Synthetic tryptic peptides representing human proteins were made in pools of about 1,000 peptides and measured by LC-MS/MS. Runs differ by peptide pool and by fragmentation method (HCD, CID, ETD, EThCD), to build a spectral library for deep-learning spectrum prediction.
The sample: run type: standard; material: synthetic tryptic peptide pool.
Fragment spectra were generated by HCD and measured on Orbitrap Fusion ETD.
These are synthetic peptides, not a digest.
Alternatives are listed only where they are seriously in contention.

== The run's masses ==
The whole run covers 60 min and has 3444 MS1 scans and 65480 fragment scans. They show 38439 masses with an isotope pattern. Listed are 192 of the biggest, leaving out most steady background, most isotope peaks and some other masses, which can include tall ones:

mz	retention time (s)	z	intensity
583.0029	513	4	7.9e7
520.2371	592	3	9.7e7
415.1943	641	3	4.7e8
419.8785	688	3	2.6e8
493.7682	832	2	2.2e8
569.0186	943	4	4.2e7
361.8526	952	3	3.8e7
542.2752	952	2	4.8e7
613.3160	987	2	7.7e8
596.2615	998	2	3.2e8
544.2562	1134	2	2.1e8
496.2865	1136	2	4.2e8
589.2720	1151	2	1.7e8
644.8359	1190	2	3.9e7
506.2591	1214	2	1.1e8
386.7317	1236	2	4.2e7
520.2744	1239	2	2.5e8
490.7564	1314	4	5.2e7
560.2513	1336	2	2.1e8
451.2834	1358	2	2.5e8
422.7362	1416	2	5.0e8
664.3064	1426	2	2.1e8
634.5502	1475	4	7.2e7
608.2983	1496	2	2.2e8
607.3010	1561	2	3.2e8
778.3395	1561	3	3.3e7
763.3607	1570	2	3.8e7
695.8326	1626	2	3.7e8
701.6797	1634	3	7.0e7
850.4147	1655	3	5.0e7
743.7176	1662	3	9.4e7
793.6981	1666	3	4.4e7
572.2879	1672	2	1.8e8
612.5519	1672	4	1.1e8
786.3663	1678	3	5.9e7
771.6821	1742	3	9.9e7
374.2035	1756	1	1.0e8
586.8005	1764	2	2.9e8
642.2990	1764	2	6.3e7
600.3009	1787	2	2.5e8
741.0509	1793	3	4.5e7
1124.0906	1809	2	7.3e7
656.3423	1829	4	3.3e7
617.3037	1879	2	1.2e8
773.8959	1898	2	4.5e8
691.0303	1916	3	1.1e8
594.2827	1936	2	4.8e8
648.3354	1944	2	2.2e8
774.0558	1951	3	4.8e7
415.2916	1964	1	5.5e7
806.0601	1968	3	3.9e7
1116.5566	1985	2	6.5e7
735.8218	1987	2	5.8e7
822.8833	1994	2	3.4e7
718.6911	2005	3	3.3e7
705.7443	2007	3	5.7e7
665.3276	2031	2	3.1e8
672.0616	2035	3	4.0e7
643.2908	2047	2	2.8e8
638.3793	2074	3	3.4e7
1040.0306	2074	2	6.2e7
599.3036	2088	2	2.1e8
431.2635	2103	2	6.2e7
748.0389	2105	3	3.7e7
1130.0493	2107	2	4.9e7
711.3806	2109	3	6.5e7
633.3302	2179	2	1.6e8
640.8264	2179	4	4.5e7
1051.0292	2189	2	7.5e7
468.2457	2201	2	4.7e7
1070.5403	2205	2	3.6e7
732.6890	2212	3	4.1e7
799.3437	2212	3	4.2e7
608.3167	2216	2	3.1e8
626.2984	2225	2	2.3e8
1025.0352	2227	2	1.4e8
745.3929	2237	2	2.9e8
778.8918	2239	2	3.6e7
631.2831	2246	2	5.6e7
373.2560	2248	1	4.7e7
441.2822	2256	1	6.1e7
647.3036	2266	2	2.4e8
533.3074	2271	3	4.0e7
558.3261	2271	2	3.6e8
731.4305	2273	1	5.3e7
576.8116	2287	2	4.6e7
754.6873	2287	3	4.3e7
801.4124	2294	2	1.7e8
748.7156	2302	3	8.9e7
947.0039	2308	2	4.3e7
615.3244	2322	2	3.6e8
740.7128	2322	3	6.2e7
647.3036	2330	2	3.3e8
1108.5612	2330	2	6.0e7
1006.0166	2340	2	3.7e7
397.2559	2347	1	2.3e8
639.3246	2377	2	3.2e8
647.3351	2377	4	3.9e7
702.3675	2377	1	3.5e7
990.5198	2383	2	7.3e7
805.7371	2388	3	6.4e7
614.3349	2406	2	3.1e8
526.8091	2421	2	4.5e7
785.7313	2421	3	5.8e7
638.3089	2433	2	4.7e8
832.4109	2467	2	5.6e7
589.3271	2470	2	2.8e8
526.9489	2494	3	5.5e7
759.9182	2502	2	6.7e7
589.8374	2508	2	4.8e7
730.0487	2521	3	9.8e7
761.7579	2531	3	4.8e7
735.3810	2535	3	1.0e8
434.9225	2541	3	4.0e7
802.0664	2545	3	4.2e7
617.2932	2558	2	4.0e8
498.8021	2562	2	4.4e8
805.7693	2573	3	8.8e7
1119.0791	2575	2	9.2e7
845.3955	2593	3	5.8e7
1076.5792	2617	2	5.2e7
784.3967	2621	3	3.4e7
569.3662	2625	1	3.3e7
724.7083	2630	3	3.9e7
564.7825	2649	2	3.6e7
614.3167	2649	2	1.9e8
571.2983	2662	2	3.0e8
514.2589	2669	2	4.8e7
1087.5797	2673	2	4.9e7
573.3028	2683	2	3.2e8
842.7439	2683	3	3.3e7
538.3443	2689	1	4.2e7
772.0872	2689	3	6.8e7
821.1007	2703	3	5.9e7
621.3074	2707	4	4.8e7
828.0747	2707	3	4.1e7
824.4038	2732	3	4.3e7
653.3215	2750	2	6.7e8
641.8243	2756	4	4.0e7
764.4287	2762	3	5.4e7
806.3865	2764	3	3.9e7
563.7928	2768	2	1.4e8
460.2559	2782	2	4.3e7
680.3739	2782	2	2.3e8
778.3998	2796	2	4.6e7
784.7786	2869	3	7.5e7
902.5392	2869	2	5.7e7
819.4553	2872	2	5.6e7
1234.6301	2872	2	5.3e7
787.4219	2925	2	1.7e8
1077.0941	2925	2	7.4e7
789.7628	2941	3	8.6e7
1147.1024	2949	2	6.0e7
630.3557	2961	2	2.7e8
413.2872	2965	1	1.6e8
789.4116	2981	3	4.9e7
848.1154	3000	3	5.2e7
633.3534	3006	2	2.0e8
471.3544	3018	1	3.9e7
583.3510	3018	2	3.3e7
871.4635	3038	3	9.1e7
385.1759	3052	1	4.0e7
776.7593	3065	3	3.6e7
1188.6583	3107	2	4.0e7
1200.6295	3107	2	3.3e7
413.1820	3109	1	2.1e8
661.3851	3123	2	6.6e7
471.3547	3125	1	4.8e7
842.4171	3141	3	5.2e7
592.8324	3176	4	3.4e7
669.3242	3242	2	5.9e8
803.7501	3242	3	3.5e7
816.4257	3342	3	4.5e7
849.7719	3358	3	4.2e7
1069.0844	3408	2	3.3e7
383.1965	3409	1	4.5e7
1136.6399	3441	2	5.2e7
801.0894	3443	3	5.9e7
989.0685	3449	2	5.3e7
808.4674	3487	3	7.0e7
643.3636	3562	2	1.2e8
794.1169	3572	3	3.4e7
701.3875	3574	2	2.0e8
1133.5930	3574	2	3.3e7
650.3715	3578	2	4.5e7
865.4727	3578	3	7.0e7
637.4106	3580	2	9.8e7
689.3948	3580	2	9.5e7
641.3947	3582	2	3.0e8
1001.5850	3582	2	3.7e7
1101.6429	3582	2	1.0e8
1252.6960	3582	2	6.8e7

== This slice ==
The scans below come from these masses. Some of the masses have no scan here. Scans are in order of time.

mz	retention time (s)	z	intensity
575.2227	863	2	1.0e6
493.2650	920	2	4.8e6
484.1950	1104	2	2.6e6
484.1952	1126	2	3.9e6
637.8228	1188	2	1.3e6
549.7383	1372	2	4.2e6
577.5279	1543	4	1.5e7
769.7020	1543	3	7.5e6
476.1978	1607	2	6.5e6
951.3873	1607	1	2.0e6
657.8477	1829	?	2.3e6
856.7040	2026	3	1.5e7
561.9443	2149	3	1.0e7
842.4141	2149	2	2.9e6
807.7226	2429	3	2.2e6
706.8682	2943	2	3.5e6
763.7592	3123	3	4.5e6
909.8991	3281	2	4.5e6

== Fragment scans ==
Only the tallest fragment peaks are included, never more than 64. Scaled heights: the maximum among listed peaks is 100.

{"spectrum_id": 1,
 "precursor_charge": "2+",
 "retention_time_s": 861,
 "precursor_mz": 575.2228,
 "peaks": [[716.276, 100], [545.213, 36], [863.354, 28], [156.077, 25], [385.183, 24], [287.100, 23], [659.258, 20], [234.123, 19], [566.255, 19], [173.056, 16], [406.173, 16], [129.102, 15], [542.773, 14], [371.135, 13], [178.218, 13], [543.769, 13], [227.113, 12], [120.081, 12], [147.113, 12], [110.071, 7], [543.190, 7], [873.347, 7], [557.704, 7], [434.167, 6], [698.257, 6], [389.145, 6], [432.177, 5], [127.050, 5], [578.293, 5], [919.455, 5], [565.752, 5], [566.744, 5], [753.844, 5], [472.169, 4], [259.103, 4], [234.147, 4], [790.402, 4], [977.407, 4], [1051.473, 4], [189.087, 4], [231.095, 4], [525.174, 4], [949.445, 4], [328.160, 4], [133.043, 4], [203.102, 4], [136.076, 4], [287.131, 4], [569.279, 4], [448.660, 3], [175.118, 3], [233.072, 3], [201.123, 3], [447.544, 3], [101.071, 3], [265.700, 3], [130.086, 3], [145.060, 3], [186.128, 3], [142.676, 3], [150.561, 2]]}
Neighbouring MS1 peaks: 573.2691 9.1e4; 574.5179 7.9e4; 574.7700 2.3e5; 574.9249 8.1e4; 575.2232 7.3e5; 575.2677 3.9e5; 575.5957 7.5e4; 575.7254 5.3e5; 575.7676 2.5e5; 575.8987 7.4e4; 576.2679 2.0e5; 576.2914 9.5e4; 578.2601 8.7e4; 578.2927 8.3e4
Shortlist:
1) GDNFGNC(cam)GTAH (near certain, 99%)
Assigned peaks:
y1	156.08
y2	227.11
y3	328.16
y4	385.18
y5	545.21
y6	659.26
y7	716.28
y8	863.35
y8 2+	432.18
b2	173.06
b3	287.10
b4	434.17
a2	145.06
a3	259.10
a4	406.17
imm H	110.07
imm F	120.08
imm C(cam)	133.04

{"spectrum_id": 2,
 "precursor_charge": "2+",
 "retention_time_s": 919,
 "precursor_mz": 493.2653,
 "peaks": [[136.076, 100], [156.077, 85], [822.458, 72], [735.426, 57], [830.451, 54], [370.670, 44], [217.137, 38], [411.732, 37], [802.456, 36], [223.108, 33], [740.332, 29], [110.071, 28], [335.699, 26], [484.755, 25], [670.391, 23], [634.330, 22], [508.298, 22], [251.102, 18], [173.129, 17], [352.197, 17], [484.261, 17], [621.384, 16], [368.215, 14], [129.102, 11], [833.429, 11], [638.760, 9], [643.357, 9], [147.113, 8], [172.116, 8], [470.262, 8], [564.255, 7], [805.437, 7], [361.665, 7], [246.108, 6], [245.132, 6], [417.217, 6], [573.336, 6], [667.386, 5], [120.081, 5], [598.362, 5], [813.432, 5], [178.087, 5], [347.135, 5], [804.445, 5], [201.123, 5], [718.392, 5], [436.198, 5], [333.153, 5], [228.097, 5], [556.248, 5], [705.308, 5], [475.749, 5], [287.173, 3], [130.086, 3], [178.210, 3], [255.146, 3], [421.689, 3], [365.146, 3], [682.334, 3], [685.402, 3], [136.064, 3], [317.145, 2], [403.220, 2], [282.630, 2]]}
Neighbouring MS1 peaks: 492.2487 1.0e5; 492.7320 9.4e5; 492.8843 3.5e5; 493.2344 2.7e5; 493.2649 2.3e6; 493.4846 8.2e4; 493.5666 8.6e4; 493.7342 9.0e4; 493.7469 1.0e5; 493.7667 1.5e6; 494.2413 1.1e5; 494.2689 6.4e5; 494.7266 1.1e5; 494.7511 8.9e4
Shortlist:
1) YSNLRPVH (near certain, 99%)
Assigned peaks:
y1	156.08
y2	255.15
y3	352.20
y4	508.30
y5	621.38
y6	735.43
y6 2+	368.22
y7	822.46
y7 2+	411.73
b2	251.10
b3	365.15
b5	634.33
b7	830.45
y6-NH3	718.39
y7-H2O	804.45
y7-NH3	805.44
y7-NH3 2+	403.22
b3-H2O	347.14
b7-NH3	813.43
a2	223.11
a7	802.46
precursor-H2O 2+	484.26
precursor-NH3 2+	484.76
imm H	110.07
imm Y	136.08

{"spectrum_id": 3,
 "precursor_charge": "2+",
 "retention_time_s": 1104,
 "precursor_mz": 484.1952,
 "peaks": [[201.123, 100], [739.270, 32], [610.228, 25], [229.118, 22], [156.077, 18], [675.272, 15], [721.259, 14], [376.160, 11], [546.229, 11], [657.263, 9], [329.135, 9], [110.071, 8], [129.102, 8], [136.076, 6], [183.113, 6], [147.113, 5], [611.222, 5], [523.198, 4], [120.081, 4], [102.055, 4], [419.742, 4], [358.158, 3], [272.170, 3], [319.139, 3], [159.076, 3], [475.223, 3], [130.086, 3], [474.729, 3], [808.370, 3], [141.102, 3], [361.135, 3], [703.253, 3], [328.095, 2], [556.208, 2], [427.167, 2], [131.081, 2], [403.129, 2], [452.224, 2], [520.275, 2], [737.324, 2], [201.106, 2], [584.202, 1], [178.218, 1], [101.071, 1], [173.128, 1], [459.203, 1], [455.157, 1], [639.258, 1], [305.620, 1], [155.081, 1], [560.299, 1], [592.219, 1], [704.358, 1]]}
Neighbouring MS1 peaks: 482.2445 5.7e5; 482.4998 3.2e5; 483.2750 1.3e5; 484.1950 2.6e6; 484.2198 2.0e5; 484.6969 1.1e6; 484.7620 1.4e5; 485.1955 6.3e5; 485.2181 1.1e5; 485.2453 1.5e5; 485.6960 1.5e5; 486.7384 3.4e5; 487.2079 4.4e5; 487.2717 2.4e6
Shortlist:
1) DLESM(ox)GYH (near certain, 99%)
Assigned peaks:
y1	156.08
y2	319.14
y3	376.16
y4	523.20
y5	610.23
y5 2+	305.62
y6	739.27
b2	229.12
b3	358.16
b5	592.22
y4-CH4SO	459.20
y5-CH4SO	546.23
y6-CH4SO	675.27
y6-H2O	721.26
y6-H2O 2+	361.14
a2	201.12
int(SM(ox)GY)	455.16
imm E	102.06
imm H	110.07
imm Y	136.08
y5 isotope	611.22

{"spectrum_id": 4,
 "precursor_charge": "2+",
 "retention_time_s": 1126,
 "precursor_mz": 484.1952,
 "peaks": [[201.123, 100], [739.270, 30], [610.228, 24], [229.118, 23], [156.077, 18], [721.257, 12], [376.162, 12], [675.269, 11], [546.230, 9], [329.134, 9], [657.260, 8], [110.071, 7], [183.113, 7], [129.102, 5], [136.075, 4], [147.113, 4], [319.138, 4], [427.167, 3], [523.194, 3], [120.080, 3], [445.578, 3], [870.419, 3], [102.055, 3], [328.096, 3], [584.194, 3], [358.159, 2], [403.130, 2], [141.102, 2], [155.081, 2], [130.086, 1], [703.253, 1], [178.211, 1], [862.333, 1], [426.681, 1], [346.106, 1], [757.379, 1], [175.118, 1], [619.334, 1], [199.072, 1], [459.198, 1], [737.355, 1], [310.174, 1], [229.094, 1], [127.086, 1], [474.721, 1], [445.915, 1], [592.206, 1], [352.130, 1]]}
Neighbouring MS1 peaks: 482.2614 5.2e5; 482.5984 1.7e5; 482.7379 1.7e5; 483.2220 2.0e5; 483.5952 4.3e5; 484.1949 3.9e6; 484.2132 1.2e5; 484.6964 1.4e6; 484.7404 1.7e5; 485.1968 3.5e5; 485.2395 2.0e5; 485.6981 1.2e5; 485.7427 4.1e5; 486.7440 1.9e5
The same precursor as scan 3 and at about the same time. Recurring here: that scan's b2, b3, y1, y2, y3, y4, y5 and y6.
Shortlist:
1) DLESM(ox)GYH (near certain, 99%)
Assigned peaks:
y1	156.08
y2	319.14
y3	376.16
y4	523.19
y5	610.23
y6	739.27
y7 2+	426.68
b2	229.12
b3	358.16
y4-CH4SO	459.20
y5-CH4SO	546.23
y6-CH4SO	675.27
y6-H2O	721.26
a2	201.12
imm E	102.06
imm H	110.07
imm Y	136.08

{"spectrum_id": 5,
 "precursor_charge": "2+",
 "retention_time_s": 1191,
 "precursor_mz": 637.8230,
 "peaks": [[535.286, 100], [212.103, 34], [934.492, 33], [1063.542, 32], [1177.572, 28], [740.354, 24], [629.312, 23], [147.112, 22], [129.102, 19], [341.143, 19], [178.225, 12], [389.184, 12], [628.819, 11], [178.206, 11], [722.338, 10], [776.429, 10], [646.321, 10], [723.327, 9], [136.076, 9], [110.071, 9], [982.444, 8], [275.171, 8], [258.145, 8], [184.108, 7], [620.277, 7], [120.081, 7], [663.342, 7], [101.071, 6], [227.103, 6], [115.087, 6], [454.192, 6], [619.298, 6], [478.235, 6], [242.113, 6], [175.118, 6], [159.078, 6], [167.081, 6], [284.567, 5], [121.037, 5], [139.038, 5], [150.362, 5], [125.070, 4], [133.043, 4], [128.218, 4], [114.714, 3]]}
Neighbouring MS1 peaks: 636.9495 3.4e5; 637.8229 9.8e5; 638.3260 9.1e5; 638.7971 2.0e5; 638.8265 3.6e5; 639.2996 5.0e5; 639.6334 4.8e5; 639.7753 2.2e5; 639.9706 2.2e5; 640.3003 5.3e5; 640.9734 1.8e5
Shortlist:
1) PNEGTLQPYQK (near certain, 99%)
Assigned peaks:
y1	147.11
y2	275.17
y4	535.29
y5	663.34
y6	776.43
y8	934.49
y9	1063.54
y10	1177.57
b2	212.10
b3	341.14
b7	740.35
y1-H2O	129.10
y2-NH3	258.15
y5-NH3	646.32
b7-H2O	722.34
b7-NH3	723.33
a2	184.11
precursor-H2O 2+	628.82
precursor-NH3 2+	629.31
int(GT)	159.08
int(QPY)	389.18
imm Q	101.07
imm Y	136.08

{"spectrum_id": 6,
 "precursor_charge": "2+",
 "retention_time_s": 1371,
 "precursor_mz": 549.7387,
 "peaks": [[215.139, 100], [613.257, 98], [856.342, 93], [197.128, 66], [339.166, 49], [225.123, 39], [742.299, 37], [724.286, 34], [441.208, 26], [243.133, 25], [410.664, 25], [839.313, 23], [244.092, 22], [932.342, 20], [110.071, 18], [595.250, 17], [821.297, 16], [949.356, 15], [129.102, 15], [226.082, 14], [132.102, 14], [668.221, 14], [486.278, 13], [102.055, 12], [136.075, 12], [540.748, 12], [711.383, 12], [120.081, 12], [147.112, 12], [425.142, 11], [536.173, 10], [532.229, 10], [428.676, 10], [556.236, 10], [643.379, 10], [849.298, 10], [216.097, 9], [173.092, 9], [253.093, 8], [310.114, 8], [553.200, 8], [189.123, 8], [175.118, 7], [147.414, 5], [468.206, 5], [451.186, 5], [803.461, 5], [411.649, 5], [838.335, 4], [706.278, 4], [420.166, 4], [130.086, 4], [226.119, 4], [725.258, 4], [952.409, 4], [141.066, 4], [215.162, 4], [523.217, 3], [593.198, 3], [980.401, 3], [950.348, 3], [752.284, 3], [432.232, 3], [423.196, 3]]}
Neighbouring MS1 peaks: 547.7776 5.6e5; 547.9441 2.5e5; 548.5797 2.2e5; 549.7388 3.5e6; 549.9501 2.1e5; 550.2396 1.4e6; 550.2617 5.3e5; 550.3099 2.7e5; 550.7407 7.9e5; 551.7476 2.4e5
Shortlist:
1) ELNEGDHDGL (near certain, 99%)
Assigned peaks:
y1	132.10
y2	189.12
y4	441.21
y5	556.24
y6	613.26
y7	742.30
y8	856.34
y8 2+	428.68
b2	243.13
y4-H2O	423.20
y6-H2O	595.25
y7-H2O	724.29
y8-H2O	838.34
y8-NH3	839.31
y8-NH3 2+	420.17
b2-H2O	225.12
b3-H2O	339.17
b4-H2O	468.21
b9-H2O	949.36
b9-NH3	950.35
a1	102.06
a2	215.14
int(NE-CO)	216.10
int(NE-H2O)	226.08
int(NE)	244.09
int(DH)	253.09
int(GDH)	310.11
int(GDHD)	425.14
imm H	110.07

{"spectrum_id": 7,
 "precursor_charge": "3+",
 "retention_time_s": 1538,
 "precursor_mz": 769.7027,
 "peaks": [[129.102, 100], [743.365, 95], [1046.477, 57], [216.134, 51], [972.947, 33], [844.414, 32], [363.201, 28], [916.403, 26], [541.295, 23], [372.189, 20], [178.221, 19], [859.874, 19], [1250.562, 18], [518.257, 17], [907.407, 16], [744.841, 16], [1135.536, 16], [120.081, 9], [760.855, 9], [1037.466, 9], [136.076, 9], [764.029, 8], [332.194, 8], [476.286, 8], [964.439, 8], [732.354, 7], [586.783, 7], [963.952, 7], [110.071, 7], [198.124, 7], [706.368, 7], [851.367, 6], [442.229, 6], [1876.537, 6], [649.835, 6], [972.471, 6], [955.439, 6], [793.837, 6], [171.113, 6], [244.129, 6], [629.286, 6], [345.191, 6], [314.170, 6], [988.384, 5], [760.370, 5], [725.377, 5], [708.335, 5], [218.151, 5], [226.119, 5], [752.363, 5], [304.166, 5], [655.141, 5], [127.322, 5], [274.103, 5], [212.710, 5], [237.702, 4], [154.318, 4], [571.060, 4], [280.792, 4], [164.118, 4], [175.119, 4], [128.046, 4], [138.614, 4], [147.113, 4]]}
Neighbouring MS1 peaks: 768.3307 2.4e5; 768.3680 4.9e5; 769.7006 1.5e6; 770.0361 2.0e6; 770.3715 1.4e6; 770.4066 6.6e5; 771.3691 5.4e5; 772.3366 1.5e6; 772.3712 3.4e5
Shortlist:
1) SKFIIDDHTDYQTPQGENAK (near certain, 99%)
Assigned peaks:
y1	147.11
y2	218.15
y3	332.19
y5	518.26
y7	743.37
y7 2+	372.19
y8	844.41
y9	972.47
y10	1135.54
y11	1250.56
y13 2+	744.84
y15 2+	859.87
y16 2+	916.40
y17 2+	972.95
y18 2+	1046.48
b2	216.13
b3	363.20
b4	476.29
b10 2+	586.78
b12 2+	732.35
y1-H2O	129.10
y6-NH3	629.29
y9-NH3	955.44
y14-NH3 2+	793.84
y15-NH3 2+	851.37
y16-H2O 2+	907.41
y17-H2O 2+	963.95
y17-NH3 2+	964.44
y18-H2O 2+	1037.47
b2-H2O	198.12
b3-H2O	345.19
precursor-NH3 3+	764.03
int(PQ)	226.12
imm H	110.07
imm F	120.08
imm Y	136.08

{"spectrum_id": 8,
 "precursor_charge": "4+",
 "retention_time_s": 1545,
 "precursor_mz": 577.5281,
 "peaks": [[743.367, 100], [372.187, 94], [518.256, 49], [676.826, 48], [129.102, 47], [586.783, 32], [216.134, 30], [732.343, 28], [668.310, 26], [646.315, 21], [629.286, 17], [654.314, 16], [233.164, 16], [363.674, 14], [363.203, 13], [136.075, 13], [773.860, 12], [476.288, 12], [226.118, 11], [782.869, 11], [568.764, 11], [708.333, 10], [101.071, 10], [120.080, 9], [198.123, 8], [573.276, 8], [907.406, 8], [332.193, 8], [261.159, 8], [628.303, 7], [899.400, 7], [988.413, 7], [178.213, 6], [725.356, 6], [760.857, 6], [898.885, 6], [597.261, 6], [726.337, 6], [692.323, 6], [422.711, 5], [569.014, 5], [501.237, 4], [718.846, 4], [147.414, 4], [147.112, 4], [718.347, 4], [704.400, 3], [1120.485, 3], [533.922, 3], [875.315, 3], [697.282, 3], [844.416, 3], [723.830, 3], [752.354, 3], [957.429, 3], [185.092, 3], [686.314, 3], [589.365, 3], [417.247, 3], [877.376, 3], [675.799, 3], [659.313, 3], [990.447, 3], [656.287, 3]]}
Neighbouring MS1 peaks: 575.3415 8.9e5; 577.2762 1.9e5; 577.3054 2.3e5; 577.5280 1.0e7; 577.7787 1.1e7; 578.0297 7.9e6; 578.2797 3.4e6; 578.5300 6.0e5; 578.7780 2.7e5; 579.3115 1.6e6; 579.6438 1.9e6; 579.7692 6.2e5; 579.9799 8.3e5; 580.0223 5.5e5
The same neutral mass as scan 7, at another charge and at about the same time. Recurring here: that scan's b10 2+, b12 2+, y1, y3, y5, y7, y7 2+ and y8.
Shortlist:
1) SKFIIDDHTDYQTPQGENAK (near certain, 99%)
Assigned peaks:
y1	147.11
y3	332.19
y5	518.26
y6	646.32
y7	743.37
y7 2+	372.19
y8	844.42
y8 2+	422.71
b2	216.13
b3	363.20
b4	476.29
b5	589.37
b6	704.40
b10 2+	586.78
b11 2+	668.31
b12 2+	732.34
b13 2+	782.87
y1-H2O	129.10
y6-H2O	628.30
y6-NH3	629.29
y7-H2O	725.36
y7-NH3	726.34
y7-NH3 2+	363.67
y16-H2O 2+	907.41
b2-H2O	198.12
b12-NH3 2+	723.83
b13-H2O 2+	773.86
precursor-NH3 4+	573.28
int(PQ)	226.12
int(FI-CO)	233.16
int(FI)	261.16
int(PQGENA)	597.26
imm Q	101.07
imm F	120.08
imm Y	136.08

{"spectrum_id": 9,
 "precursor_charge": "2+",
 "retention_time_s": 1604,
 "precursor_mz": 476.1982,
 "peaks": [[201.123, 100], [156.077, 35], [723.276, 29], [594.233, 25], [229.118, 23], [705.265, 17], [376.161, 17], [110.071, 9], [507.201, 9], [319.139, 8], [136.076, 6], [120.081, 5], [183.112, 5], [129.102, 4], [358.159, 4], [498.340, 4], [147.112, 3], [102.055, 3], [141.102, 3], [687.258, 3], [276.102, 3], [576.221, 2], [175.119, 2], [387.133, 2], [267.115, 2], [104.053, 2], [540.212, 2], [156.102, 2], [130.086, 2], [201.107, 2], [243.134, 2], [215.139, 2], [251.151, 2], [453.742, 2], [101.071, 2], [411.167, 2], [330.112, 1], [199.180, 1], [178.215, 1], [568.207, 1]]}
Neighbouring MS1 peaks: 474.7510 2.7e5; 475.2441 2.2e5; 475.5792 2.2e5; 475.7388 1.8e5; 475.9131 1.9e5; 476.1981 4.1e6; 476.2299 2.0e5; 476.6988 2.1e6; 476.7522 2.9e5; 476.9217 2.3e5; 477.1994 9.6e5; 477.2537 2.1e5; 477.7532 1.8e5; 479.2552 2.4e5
Compared with scan 3, the neutral mass is about 15.99 Da lighter. The peaks in common include scan 3's b2, b3, y1, y2 and y3. Shifted by that mass: scan 3's y4 to 507.20, y5 to 594.23, y6 to 723.28.
Shortlist:
1) DLESMGYH (near certain, 99%)
Assigned peaks:
y1	156.08
y2	319.14
y3	376.16
y4	507.20
y5	594.23
y6	723.28
b2	229.12
b3	358.16
y6-H2O	705.27
a2	201.12
int(LE-CO)	215.14
int(LE)	243.13
int(SMG)	276.10
imm E	102.06
imm M	104.05
imm H	110.07
imm Y	136.08

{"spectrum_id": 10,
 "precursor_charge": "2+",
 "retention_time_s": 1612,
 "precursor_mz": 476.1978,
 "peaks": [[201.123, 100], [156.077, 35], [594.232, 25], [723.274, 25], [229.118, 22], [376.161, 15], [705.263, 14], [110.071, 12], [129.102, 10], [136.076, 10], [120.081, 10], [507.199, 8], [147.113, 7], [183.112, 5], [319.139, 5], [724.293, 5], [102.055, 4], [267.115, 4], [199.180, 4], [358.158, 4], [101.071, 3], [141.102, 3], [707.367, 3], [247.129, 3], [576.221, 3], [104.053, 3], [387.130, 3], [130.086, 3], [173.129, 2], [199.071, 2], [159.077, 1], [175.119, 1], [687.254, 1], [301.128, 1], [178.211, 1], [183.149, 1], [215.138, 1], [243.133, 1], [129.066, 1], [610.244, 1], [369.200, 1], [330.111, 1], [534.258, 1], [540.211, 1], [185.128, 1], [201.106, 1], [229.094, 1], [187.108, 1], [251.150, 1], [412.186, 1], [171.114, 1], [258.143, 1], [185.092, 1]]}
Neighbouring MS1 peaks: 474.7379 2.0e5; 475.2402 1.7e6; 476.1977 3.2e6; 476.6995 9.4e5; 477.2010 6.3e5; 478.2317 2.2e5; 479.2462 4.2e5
Same precursor as scan 9 and at about the same time. Shared peaks include scan 9's b2, b3, y1, y2, y3, y4, y5 and y6.
Shortlist:
1) DLESMGYH (near certain, 99%)
Assigned peaks:
y1	156.08
y2	319.14
y3	376.16
y4	507.20
y5	594.23
y6	723.27
b2	229.12
b3	358.16
y2-H2O	301.13
y6-H2O	705.26
a2	201.12
int(LE-CO)	215.14
int(LE)	243.13
imm E	102.06
imm M	104.05
imm H	110.07
imm Y	136.08

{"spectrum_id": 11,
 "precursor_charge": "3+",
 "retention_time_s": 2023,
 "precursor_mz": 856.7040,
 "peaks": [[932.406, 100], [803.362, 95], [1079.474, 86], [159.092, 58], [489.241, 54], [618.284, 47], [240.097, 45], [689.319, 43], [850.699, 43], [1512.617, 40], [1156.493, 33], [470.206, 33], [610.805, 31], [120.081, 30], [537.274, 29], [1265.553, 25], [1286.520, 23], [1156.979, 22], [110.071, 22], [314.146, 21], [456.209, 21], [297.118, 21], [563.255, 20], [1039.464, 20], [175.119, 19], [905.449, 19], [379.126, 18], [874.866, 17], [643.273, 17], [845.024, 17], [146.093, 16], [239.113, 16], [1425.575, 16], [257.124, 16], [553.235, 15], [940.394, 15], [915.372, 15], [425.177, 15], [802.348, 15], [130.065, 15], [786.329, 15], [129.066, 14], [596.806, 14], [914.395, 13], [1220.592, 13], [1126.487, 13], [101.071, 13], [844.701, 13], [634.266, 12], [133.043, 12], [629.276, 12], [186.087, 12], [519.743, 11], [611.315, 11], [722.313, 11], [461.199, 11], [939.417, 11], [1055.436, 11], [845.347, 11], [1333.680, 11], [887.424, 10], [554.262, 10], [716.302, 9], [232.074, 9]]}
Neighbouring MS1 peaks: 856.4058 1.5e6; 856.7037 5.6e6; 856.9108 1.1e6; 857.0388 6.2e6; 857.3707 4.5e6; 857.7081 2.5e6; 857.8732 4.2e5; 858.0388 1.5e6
Shortlist:
1) QQGQQYSHVSC(cam)WFENAEGQER (near certain, 99%)
Assigned peaks:
y1	175.12
y4	489.24
y5	618.28
y6	689.32
y7	803.36
y8	932.41
y9	1079.47
y10	1265.55
y11	1425.58
y12	1512.62
y19 2+	1156.49
b2	257.12
b3	314.15
b15 2+	940.39
y8-H2O	914.40
y8-NH3	915.37
y17-NH3 2+	1055.44
b2-H2O	239.11
b2-NH3	240.10
b3-NH3	297.12
b4-NH3	425.18
b5-NH3	553.24
b6-NH3	716.30
b7-H2O	802.35
b8-H2O 2+	470.21
b9-NH3	1039.46
b9-H2O 2+	519.74
b10-NH3	1126.49
b10-H2O 2+	563.26
b11-NH3	1286.52
b11-H2O 2+	643.27
a1	101.07
precursor-H2O 3+	850.70
int(QG)	186.09
imm H	110.07
imm F	120.08
imm C(cam)	133.04
imm W	159.09
y19 2+ isotope	1156.98

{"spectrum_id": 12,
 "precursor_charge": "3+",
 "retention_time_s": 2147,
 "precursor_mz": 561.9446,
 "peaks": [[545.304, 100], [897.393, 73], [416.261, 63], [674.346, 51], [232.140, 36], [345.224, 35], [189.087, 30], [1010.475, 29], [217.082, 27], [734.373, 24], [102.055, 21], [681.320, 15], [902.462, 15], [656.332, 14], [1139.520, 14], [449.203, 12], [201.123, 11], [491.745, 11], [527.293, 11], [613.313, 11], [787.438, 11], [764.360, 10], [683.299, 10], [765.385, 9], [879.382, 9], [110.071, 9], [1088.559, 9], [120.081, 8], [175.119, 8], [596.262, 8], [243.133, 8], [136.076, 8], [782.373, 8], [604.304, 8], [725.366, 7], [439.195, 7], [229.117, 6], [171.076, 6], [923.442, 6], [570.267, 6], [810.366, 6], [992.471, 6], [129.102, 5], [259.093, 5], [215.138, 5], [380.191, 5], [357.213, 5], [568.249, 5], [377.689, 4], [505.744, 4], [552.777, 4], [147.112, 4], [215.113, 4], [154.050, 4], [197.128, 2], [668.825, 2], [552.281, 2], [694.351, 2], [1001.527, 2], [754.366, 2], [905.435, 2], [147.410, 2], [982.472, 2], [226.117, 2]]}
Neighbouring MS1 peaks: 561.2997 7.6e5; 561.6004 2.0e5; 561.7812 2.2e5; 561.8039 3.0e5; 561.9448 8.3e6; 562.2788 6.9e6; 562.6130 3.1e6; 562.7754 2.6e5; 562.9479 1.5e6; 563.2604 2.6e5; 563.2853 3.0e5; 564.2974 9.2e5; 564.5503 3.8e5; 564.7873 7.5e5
Shortlist:
1) SELEHSVDLEEALGR (near certain, 99%)
Assigned peaks:
y1	175.12
y2	232.14
y3	345.22
y4	416.26
y5	545.30
y6	674.35
y7	787.44
y8	902.46
y9	1001.53
y10	1088.56
y11 2+	613.31
y13 2+	734.37
b2	217.08
b5	596.26
b6	683.30
b7	782.37
b8	897.39
b8 2+	449.20
b9	1010.48
b9 2+	505.74
b10	1139.52
b10 2+	570.27
y2-NH3	215.11
y5-H2O	527.29
y6-H2O	656.33
y11-H2O 2+	604.30
y12-H2O 2+	668.83
y13-H2O 2+	725.37
b7-H2O	764.36
b8-H2O	879.38
b9-H2O	992.47
a2	189.09
a7	754.37
a9	982.47
int(DL-CO)	201.12
int(EL-CO)	215.14
int(DL)	229.12
int(EL)	243.13
int(EE)	259.09
int(LEH)	380.19
int(HSVD)	439.20
imm E	102.06
imm H	110.07

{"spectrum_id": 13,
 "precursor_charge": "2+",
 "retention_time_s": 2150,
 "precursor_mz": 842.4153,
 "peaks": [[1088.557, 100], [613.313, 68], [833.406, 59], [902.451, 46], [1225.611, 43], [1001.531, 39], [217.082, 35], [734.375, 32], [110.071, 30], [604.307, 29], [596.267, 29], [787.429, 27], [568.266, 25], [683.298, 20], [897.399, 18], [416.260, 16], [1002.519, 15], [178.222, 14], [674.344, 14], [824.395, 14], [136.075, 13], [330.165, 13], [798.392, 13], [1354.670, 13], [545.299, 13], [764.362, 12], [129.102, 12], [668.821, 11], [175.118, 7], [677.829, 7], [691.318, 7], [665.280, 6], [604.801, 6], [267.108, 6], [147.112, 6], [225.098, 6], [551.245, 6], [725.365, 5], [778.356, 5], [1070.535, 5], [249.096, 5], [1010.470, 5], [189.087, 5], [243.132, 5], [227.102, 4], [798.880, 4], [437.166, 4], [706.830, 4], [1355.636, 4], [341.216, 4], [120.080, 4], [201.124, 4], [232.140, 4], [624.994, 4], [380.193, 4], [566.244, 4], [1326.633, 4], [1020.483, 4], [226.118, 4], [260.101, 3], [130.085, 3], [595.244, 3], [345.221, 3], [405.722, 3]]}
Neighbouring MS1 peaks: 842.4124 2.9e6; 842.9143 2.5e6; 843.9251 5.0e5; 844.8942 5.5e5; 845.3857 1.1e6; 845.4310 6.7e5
The same neutral mass as scan 12, at another charge and at about the same time. Recurring here: scan 12's y5, y6, y7, y8, y9, y10, y11 2+ and y13 2+.
Shortlist:
1) SELEHSVDLEEALGR (near certain, 99%)
Assigned peaks:
y1	175.12
y2	232.14
y3	345.22
y4	416.26
y5	545.30
y6	674.34
y7	787.43
y8	902.45
y9	1001.53
y10	1088.56
y11	1225.61
y11 2+	613.31
y12	1354.67
y12 2+	677.83
y13 2+	734.38
b2	217.08
b3	330.17
b5	596.27
b6	683.30
b8	897.40
b9	1010.47
y10-H2O	1070.54
y11-H2O 2+	604.31
y11-NH3 2+	604.80
y12-H2O 2+	668.82
y13-H2O 2+	725.37
b6-H2O	665.28
b7-H2O	764.36
a2	189.09
a5	568.27
precursor-H2O 2+	833.41
int(HS)	225.10
int(EL)	243.13
int(EH-H2O)	249.10
int(EH)	267.11
int(LEH)	380.19
imm H	110.07
y9 isotope	1002.52

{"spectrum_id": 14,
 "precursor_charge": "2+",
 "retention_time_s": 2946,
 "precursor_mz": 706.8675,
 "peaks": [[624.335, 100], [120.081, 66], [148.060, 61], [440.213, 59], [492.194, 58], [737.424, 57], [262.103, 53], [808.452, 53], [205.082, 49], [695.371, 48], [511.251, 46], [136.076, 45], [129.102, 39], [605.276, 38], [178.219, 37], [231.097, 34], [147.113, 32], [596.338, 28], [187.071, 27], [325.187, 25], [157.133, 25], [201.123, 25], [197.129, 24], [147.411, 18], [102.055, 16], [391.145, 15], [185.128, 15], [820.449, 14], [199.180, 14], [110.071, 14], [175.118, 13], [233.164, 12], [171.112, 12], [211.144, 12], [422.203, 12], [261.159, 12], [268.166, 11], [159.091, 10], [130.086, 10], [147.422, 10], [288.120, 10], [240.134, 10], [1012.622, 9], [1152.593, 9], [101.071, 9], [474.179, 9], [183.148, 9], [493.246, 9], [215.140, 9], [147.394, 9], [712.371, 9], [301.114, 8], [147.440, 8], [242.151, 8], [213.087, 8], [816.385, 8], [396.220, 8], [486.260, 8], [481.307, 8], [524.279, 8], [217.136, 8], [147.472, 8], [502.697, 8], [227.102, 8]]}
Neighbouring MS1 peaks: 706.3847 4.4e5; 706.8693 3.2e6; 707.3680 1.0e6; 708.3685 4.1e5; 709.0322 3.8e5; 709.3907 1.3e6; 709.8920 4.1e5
Shortlist:
1) ALPGGLDAIITEGGE (near certain, 98%)
Assigned peaks:
y1	148.06
y2	205.08
y3	262.10
y4	391.15
y5	492.19
y6	605.28
b2	185.13
b5	396.22
b7	624.34
b8	695.37
b9	808.45
y2-H2O	187.07
y5-H2O	474.18
a2	157.13
a7	596.34
int(LPG)	268.17
int(TEG)	288.12
int(LPGG)	325.19
int(PGGLD)	440.21
int(PGGLDA)	511.25
imm E	102.06

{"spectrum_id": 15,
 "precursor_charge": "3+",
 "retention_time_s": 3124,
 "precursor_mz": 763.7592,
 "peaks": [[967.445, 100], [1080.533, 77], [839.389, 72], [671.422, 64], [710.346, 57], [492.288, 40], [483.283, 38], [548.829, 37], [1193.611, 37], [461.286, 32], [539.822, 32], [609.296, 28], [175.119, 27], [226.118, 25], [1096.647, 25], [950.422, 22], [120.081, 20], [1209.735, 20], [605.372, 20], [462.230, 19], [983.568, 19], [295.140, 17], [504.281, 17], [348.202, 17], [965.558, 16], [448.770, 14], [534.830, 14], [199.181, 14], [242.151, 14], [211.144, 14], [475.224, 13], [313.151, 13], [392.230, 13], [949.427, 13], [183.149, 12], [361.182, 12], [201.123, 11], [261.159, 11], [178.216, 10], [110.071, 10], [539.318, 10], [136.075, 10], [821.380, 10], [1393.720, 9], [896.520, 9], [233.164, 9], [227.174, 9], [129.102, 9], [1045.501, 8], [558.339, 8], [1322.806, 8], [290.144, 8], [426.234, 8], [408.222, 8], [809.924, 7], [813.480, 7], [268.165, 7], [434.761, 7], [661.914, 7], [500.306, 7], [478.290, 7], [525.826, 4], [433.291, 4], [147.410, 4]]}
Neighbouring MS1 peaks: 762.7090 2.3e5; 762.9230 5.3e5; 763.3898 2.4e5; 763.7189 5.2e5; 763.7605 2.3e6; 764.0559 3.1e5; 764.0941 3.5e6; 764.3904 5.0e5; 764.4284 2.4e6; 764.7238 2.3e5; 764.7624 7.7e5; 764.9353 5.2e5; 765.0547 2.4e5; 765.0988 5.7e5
Shortlist:
1) PLHLPIPQSLLLQETFTADR (near certain, 99%)
Assigned peaks:
y1	175.12
y2	290.14
y3	361.18
y4	462.23
y5	609.30
y6	710.35
y7	839.39
y8	967.45
y9	1080.53
y10	1193.61
y12	1393.72
y14 2+	809.92
b2	211.14
b3	348.20
b4	461.29
b5	558.34
b6	671.42
b8 2+	448.77
b9	983.57
b9 2+	492.29
b10	1096.65
b10 2+	548.83
b11	1209.74
b11 2+	605.37
b12	1322.81
b12 2+	661.91
y7-H2O	821.38
y8-H2O	949.43
y8-NH3	950.42
y8-H2O 2+	475.22
b9-H2O	965.56
b9-H2O 2+	483.28
b10-H2O 2+	539.82
a2	183.15
a4	433.29
int(LL-CO)	199.18
int(SL)	201.12
int(PQ)	226.12
int(LL)	227.17
int(LQ)	242.15
int(PQS-H2O)	295.14
int(PQS)	313.15
int(IPQS)	426.23
int(PQSLL)	539.32
imm H	110.07
imm F	120.08

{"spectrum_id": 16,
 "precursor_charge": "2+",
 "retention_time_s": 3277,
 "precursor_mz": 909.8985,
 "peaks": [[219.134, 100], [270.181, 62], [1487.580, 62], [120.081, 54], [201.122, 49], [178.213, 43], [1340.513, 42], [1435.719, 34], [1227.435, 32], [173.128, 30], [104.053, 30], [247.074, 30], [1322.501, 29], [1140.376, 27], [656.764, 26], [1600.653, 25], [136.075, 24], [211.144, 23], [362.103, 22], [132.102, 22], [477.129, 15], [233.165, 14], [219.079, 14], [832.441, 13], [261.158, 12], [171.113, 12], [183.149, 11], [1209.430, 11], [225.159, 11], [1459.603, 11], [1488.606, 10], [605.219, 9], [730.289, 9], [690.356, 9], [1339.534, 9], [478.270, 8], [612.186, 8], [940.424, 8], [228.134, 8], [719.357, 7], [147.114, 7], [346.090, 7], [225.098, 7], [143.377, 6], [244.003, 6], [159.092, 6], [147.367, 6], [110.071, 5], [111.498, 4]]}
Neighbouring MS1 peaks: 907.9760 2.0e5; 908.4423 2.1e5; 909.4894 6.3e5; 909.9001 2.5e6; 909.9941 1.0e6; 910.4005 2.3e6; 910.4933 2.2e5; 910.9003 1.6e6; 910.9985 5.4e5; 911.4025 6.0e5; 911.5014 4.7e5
Shortlist:
1) MDDDYEAYHSLFLSL (near certain, 99%)
Assigned peaks:
y1	132.10
y2	219.13
b2	247.07
b3	362.10
b4	477.13
b10	1227.44
b11	1340.51
b12	1487.58
b13	1600.65
y2-H2O	201.12
b10-H2O	1209.43
b10-H2O 2+	605.22
b11-H2O	1322.50
a2	219.08
a12	1459.60
int(HS)	225.10
int(LF-CO)	233.17
int(LF)	261.16
int(DDD)	346.09
imm M	104.05
imm H	110.07
imm F	120.08
imm Y	136.08
b12 isotope	1488.61

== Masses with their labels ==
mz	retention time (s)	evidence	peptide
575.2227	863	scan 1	GDNFGNC(cam)GTAH
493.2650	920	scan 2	YSNLRPVH
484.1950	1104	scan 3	DLESM(ox)GYH
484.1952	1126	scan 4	DLESM(ox)GYH
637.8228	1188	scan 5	PNEGTLQPYQK
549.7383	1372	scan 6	ELNEGDHDGL
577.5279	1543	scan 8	SKFIIDDHTDYQTPQGENAK
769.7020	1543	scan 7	SKFIIDDHTDYQTPQGENAK
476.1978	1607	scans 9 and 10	DLESMGYH
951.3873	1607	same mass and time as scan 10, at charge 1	DLESMGYH
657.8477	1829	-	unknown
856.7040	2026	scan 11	QQGQQYSHVSC(cam)WFENAEGQER
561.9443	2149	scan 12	SELEHSVDLEEALGR
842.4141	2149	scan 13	SELEHSVDLEEALGR
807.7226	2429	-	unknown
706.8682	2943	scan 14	ALPGGLDAIITEGGE
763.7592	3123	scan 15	PLHLPIPQSLLLQETFTADR
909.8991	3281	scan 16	MDDDYEAYHSLFLSL